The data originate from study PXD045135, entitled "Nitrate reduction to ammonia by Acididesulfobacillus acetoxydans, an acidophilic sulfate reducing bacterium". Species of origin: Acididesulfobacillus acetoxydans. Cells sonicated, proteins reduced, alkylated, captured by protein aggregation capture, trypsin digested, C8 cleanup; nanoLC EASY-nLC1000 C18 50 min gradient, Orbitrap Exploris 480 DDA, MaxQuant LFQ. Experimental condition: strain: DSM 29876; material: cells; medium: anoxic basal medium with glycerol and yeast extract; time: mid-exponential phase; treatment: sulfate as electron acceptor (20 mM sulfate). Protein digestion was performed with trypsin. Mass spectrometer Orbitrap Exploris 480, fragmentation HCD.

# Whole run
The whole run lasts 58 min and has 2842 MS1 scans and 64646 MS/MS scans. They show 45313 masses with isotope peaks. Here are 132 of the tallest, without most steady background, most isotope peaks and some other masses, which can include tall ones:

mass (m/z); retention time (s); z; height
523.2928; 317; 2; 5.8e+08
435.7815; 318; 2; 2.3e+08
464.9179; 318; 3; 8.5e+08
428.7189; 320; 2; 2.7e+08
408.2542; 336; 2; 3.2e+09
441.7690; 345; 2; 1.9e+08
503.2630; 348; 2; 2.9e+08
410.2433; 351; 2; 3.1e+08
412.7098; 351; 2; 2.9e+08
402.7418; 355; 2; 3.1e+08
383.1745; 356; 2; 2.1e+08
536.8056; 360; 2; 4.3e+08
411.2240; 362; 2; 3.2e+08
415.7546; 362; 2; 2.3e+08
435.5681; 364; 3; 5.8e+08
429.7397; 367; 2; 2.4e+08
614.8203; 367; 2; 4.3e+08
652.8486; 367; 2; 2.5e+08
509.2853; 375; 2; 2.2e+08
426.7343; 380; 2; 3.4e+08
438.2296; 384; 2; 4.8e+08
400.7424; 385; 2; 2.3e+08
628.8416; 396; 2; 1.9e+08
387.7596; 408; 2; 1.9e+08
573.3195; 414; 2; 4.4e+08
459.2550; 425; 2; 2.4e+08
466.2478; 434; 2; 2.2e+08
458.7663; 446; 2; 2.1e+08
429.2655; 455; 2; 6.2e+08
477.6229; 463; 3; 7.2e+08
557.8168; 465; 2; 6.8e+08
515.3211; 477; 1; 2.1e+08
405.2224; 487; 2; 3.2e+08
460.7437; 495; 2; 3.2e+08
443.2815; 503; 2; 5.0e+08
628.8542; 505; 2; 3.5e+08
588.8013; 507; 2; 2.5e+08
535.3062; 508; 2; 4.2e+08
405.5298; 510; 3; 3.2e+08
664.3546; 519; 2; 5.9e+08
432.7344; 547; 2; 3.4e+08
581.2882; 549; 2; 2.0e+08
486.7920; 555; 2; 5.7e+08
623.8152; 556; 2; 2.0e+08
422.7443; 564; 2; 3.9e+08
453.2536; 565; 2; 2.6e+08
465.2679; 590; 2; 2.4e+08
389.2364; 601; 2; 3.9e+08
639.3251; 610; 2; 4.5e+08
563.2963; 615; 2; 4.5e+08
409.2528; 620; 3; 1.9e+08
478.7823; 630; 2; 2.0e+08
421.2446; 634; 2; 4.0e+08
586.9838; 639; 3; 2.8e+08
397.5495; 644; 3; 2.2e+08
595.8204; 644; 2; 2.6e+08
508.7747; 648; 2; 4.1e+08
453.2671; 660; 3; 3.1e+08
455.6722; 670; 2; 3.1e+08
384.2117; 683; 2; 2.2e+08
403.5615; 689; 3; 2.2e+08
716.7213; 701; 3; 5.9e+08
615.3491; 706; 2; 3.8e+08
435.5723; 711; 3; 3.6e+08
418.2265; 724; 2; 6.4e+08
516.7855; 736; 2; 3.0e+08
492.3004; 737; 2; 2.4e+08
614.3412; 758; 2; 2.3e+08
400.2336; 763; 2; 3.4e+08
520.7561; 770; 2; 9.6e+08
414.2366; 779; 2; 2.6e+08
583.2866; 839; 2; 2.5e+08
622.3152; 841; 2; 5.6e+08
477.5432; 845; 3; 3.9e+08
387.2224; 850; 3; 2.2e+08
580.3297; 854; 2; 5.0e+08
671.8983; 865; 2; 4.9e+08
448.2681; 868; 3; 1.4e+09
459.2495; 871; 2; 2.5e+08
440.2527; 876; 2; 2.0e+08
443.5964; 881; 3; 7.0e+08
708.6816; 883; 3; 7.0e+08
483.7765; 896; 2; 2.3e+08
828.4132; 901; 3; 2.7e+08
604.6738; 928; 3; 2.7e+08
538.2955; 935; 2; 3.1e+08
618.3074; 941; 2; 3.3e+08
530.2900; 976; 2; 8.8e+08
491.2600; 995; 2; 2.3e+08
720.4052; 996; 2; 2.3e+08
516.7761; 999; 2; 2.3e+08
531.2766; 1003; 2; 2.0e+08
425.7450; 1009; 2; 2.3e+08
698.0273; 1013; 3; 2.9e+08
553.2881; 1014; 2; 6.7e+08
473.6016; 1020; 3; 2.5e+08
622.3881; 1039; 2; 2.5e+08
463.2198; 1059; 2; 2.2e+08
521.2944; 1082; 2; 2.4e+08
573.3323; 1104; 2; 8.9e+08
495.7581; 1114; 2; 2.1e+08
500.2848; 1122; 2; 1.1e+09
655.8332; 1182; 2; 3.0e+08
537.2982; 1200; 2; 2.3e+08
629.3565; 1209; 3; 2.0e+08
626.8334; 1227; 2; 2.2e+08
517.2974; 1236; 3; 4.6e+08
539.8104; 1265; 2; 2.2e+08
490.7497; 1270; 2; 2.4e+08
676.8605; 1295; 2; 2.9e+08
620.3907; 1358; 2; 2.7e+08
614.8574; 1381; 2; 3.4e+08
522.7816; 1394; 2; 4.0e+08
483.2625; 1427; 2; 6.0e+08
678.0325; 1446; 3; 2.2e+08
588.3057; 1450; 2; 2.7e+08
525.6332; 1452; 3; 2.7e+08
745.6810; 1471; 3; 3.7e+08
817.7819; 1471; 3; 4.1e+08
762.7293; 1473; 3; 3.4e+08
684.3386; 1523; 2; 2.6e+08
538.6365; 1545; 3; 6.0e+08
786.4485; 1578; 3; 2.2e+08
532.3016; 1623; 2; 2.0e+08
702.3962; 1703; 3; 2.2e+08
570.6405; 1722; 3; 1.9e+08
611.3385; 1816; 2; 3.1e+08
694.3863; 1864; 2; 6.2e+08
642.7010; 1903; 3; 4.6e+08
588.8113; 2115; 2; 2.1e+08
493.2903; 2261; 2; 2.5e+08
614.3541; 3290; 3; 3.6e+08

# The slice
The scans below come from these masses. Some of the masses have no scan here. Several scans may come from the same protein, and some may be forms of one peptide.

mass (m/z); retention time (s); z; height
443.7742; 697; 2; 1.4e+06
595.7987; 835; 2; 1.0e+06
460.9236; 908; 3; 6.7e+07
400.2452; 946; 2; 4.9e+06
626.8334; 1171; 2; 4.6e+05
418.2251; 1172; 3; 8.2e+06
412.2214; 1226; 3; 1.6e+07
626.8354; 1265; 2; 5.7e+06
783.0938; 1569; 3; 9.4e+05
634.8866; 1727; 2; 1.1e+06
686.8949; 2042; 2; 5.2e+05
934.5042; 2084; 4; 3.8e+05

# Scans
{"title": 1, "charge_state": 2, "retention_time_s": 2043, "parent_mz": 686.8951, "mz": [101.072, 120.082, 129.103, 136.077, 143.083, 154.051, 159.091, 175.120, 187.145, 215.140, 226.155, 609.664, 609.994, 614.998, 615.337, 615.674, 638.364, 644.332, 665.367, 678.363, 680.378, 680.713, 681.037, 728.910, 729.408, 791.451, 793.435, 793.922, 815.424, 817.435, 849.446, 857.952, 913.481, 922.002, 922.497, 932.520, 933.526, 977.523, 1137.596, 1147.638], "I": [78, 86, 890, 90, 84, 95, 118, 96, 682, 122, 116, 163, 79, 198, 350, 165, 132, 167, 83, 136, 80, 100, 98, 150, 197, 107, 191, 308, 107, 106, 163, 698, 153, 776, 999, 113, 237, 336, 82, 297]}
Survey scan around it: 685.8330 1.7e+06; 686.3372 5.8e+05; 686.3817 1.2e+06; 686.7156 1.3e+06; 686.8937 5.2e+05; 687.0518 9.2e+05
Hits:
1) PKGIWIFVEQR (very high)
Protein: Electron transfer flavoprotein subunit alpha (DEACI_0460, A0A8S0WVS4)
Peak labels: 101.072 imm. Q, 120.082 imm. F, 159.091 imm. W, 175.120 y1, 226.155 b2, 638.364 y10++, 678.363 y5, 791.451 y6, 977.523 y7, 1147.638 y9

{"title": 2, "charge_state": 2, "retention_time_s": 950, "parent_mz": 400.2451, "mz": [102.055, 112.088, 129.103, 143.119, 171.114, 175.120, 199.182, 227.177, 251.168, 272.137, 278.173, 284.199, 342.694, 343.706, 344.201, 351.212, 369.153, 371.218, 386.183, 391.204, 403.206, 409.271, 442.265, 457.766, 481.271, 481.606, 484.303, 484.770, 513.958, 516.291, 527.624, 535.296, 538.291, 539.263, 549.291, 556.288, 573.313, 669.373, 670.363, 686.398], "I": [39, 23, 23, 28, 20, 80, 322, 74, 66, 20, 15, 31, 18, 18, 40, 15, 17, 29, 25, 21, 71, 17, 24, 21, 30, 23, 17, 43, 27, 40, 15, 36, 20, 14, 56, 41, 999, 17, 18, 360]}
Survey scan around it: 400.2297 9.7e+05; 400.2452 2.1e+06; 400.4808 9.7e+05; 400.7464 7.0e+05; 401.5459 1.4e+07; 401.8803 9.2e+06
Hits:
1) ILGINNR (very high)
Protein: Indole-3-glycerol phosphate synthase (trpC, A0A8S0WGQ3)
Peak labels: 112.088 imm. R-NH3, 143.119 internal LG-CO, 171.114 internal LG, 175.120 y1, 199.182 a2, 227.177 b2, 272.137 y2-NH3, 284.199 b3, 343.706 y6++, 386.183 y3-NH3, 403.206 y3, 516.291 y4, 556.288 y5-NH3, 573.313 y5, 669.373 y6-NH3, 686.398 y6

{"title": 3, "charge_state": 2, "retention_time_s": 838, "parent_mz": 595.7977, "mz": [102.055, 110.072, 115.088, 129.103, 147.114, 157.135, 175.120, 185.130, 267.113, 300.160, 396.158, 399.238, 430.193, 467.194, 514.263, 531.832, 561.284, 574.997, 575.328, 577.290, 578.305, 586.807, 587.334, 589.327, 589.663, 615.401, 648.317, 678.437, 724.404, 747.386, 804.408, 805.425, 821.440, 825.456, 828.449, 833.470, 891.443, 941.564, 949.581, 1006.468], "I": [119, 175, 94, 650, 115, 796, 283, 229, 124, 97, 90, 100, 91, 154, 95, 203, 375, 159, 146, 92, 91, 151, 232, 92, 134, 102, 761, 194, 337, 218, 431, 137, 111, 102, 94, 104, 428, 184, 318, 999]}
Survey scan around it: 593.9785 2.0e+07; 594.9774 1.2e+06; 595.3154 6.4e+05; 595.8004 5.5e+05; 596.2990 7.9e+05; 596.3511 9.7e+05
Hits:
1) AIDSGVSPSMAR (very high)
Protein: Acyl-CoA dehydrogenase (DEACI_0560, A0A8S0W842)
Peak labels: 157.135 a2, 175.120 y1, 185.130 b2, 300.160 b3, 561.284 y5, 648.317 y6, 747.386 y7, 804.408 y8, 891.443 y9, 1006.468 y10
Likely co-fragmented peptide: RIEPLDTEAM(+15.99)AQIRK (3+, m/z 596.32): 147.114 y1, 399.238 b3, 615.401 y5, 724.404 b6, 825.456 b7, 833.470 y7

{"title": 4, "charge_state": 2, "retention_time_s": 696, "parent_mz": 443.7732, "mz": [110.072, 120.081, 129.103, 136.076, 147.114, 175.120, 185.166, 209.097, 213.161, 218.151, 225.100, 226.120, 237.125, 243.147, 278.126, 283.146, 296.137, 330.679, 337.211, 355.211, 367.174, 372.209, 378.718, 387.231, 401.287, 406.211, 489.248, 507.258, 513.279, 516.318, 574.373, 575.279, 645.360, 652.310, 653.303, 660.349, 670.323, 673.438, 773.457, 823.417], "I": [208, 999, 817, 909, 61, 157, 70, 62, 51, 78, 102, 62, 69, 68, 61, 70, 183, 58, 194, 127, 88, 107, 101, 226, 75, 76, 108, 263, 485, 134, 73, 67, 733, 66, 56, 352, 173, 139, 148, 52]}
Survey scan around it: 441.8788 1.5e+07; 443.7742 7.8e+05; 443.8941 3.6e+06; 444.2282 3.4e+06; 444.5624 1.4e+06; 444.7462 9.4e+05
Hits:
1) LKEDLIR (very high)
Protein: Cell division topological specificity factor (minE, A0A8S0WDP8)
Peak labels: 175.120 y1, 378.718 y6-NH3++, 387.231 y6++, 401.287 y3, 516.318 y4, 645.360 y5, 773.457 y6
Likely co-fragmented peptide: NKYTYFASHAK (3+, m/z 443.89): 147.114 y1, 218.151 y2, 243.147 b2, 355.211 y3, 406.211 b3, 507.258 b4, 513.279 y5, 660.349 y6, 670.323 b5, 823.417 y7

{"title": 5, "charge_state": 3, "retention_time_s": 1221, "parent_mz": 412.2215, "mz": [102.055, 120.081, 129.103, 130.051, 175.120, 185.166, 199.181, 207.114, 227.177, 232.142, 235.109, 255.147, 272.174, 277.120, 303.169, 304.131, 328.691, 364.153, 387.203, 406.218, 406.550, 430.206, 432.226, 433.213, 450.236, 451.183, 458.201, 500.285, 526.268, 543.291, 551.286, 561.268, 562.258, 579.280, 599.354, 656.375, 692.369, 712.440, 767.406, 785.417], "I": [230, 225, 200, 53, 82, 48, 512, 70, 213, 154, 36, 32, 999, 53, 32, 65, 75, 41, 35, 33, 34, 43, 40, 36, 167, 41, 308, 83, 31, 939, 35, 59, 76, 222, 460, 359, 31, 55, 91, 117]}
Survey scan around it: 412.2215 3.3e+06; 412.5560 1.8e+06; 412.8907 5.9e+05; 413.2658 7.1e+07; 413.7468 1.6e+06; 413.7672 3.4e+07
Hits:
1) KSSFELLS(-18.01)EGR (low)
2) KSSFELLSE(-18.01)GR (low)
Same sequence; the site is what is uncertain.
Protein: Electron transfer flavoprotein subunit alpha (DEACI_0460, A0A8S0WVS4)
Peak labels for the first candidate: 102.055 imm. E, 120.081 imm. F, 175.120 y1, 199.181 internal LL-CO, 207.114 internal SF-CO, 227.177 internal LL, 232.142 y2, 235.109 internal SF, 277.120 internal FE, 303.169 b3, 328.691 y6++, 364.153 internal SFE, 406.218 prec-H2O+++, 406.550 prec-H2O+++ iso1, 430.206 y4, 432.226 b4-H2O, 433.213 b4-NH3, 450.236 b4, 451.183 internal SSFE, 526.268 y5-NH3, 543.291 y5, 551.286 a5, 561.268 b5-H2O, 562.258 b5-NH3, 579.280 b5, 656.375 y6, 692.369 b6, 767.406 y7-H2O, 785.417 y7

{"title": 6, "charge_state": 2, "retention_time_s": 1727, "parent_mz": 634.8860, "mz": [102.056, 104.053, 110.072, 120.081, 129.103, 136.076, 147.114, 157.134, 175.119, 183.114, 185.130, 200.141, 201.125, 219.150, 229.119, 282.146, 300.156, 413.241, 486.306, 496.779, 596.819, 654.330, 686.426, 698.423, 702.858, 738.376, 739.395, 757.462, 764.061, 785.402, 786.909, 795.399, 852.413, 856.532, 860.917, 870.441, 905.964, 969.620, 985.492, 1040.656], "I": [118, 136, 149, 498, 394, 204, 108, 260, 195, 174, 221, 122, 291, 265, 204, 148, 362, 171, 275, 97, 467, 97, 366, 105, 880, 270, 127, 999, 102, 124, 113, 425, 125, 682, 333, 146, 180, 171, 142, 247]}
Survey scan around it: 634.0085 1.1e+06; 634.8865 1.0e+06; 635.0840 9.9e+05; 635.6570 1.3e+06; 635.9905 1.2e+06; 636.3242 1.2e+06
Hits:
1) EVALVASIPITR (very high)
Protein: Cell division topological specificity factor (minE, A0A8S0WDP8)
Peak labels: 102.056 a1, 157.134 internal AL-CO, 175.119 y1, 185.130 internal AL, 201.125 a2, 229.119 b2, 282.146 b3-H2O, 300.156 b3, 413.241 b4, 486.306 y4, 686.426 y6, 757.462 y7, 856.532 y8, 969.620 y9, 1040.656 y10

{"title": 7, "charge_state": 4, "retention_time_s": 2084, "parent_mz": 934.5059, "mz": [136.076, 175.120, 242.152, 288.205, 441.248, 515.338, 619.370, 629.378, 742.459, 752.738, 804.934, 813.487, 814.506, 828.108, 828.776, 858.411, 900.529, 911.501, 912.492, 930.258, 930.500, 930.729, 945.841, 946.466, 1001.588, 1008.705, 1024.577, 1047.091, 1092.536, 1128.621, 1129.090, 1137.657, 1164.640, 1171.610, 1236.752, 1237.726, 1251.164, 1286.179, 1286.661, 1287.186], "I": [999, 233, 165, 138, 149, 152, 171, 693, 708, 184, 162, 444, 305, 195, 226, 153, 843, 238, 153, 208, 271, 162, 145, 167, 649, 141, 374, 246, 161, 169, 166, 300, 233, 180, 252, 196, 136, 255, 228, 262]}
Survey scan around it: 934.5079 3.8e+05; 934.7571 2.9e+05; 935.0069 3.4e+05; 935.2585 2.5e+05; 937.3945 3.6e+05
Hits:
1) AVAAQGADKVILVENEQLKNYSTGAYTSALNQVIR (very high)
Protein: Electron transfer flavoprotein subunit alpha (DEACI_0460, A0A8S0WVS4)
Peak labels: 136.076 imm. Y, 175.120 y1, 242.152 b3, 288.205 y2, 441.248 b5, 515.338 y4, 629.378 y5, 742.459 y6, 752.738 y20+++, 804.934 b16++, 813.487 y7, 900.529 y8, 911.501 b10, 930.258 prec-NH3++++, 1001.588 y9, 1024.577 b11, 1137.657 b12, 1164.640 y10, 1171.610 b22++, 1236.752 b13, 1286.179 b25++

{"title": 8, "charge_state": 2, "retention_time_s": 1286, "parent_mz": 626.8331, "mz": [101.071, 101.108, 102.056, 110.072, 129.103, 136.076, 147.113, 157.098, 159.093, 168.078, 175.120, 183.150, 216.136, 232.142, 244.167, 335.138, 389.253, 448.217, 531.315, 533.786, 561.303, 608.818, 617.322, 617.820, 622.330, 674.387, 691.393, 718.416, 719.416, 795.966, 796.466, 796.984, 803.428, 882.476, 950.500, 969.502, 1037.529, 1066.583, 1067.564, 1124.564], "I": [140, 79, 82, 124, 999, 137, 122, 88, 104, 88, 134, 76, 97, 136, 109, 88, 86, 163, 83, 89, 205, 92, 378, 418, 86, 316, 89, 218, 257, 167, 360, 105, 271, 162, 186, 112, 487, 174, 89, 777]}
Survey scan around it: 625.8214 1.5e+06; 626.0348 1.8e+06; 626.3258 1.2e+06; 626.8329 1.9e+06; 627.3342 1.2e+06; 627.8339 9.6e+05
Hits:
1) KSSFELLSEGR (very high)
Protein: Electron transfer flavoprotein subunit alpha (DEACI_0460, A0A8S0WVS4)
Peak labels: 101.108 a1, 102.056 imm. E, 175.120 y1, 216.136 b2, 232.142 y2, 448.217 y4, 561.303 y5, 674.387 y6, 803.428 y7, 950.500 y8, 1037.529 y9, 1124.564 y10

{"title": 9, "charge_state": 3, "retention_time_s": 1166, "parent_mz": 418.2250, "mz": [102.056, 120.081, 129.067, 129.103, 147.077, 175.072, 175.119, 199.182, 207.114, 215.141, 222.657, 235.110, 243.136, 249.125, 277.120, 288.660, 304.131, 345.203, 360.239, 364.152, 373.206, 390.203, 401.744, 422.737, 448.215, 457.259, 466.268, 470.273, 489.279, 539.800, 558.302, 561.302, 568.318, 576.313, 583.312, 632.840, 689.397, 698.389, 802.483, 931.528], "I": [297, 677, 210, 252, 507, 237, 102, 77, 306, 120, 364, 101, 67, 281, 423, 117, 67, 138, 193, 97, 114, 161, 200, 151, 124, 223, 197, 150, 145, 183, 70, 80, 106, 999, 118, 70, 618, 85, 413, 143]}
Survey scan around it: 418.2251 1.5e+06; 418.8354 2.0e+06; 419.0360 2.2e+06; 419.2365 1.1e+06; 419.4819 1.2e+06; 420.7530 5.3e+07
Hits:
1) SSFELLSEGRK (very high)
Protein: Electron transfer flavoprotein subunit alpha (DEACI_0460, A0A8S0WVS4)
Peak labels: 102.056 imm. E, 120.081 imm. F, 129.103 y1-H2O, 147.077 a2, 175.072 b2, 207.114 internal SF-CO, 215.141 internal EL-CO, 235.110 internal SF, 243.136 internal EL, 249.125 internal FE-CO, 277.120 internal FE, 288.660 y5++, 304.131 b3-H2O, 345.203 y6++, 360.239 y3, 364.152 internal SFE, 390.203 internal FEL, 401.744 y7++, 457.259 y8-H2O++, 466.268 y8++, 489.279 y4, 539.800 y9++, 558.302 y5-H2O, 576.313 y5, 583.312 y10++, 689.397 y6, 802.483 y7, 931.528 y8

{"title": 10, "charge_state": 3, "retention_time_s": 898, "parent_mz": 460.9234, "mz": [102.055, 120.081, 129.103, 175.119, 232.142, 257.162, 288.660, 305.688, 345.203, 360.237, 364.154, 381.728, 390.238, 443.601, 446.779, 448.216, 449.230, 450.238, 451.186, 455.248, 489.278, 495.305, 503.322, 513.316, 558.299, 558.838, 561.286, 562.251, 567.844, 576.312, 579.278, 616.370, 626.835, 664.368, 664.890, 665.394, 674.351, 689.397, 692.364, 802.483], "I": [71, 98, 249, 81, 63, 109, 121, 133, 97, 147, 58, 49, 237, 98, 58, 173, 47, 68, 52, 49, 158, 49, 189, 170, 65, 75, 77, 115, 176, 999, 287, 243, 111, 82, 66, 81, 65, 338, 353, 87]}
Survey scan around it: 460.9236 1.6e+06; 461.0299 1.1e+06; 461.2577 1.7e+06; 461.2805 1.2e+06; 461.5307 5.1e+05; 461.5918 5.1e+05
Compared with scan 9, this peptide measures about 128.10 Da heavier. Recurring here: that scan's y3, y4, y5, y5++, y6, y6++ and y7.
Hits:
1) KSSFELLSEGRK (very high)
Protein: Electron transfer flavoprotein subunit alpha (DEACI_0460, A0A8S0WVS4)
Peak labels: 102.055 imm. E, 120.081 imm. F, 129.103 y1-H2O, 288.660 y5++, 345.203 y6++, 360.237 y3, 364.154 internal SFE, 450.238 b4, 451.186 internal SSFE, 455.248 prec-NH3+++, 489.278 y4, 558.299 y5-H2O, 562.251 b5-NH3, 576.312 y5, 579.278 b5, 626.835 y11++, 664.368 a6, 674.351 b6-H2O, 689.397 y6, 692.364 b6, 802.483 y7

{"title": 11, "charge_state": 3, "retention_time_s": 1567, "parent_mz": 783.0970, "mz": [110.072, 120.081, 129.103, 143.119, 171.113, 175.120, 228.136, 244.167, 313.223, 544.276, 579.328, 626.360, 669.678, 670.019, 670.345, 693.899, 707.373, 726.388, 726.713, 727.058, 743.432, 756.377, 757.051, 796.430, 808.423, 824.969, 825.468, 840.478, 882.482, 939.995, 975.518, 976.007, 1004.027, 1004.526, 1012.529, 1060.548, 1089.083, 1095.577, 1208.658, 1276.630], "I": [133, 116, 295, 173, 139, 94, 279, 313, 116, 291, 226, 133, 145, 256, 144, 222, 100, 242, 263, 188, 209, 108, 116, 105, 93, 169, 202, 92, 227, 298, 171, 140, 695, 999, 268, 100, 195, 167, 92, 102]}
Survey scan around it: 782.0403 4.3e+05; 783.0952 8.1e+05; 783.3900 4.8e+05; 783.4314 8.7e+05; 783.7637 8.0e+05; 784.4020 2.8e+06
Hits:
1) GLGLGADDYVTKPFSPREVVAR (high)
Protein: Stage 0 sporulation protein A homolog (DEACI_1295, A0A8S0WF36)
Peak labels: 120.081 imm. F, 143.119 a2, 171.113 b2, 175.120 y1, 228.136 b3, 579.328 y10++, 693.899 y12++, 726.388 y20+++, 743.432 y13++, 824.969 y14++, 825.468 y14++ iso1, 882.482 y15++, 939.995 y16++, 975.518 y17++, 1004.027 y18++, 1004.526 y18++ iso1, 1089.083 y20++

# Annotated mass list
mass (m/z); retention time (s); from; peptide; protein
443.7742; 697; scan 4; LKEDLIR; minE
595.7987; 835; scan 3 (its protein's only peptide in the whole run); AIDSGVSPSMAR; Acyl-CoA dehydrogenase (A0A8S0W842) (rests on one peptide)
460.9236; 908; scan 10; KSSFELLSEGRK; Electron transfer flavoprotein subunit alpha (A0A8S0WVS4)
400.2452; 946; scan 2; ILGINNR; trpC
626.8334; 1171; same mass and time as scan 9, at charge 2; SSFELLSEGRK; Electron transfer flavoprotein subunit alpha (A0A8S0WVS4)
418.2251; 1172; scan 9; SSFELLSEGRK; Electron transfer flavoprotein subunit alpha (A0A8S0WVS4)
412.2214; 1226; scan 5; KSSFELLS(-18.01)EGR (site uncertain); Electron transfer flavoprotein subunit alpha (A0A8S0WVS4)
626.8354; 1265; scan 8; KSSFELLSEGR; Electron transfer flavoprotein subunit alpha (A0A8S0WVS4)
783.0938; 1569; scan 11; GLGLGADDYVTKPFSPREVVAR; Stage 0 sporulation protein A homolog (A0A8S0WF36)
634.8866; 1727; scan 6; EVALVASIPITR; minE
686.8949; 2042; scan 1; PKGIWIFVEQR; Electron transfer flavoprotein subunit alpha (A0A8S0WVS4)
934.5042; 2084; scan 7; AVAAQGADKVILVENEQLKNYSTGAYTSALNQVIR; Electron transfer flavoprotein subunit alpha (A0A8S0WVS4)

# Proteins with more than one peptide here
- Scans 1, 5, 7, 8, 9 and 10: 5 peptides of Electron transfer flavoprotein subunit alpha (DEACI_0460, A0A8S0WVS4). These scans cover residues 2-12, 18-29 and 53-87 of its 329 residues.
- Scans 4 and 6: 2 peptides of Cell division topological specificity factor (minE, A0A8S0WDP8). These scans cover residues 45-51 and 74-85 of its 94 residues.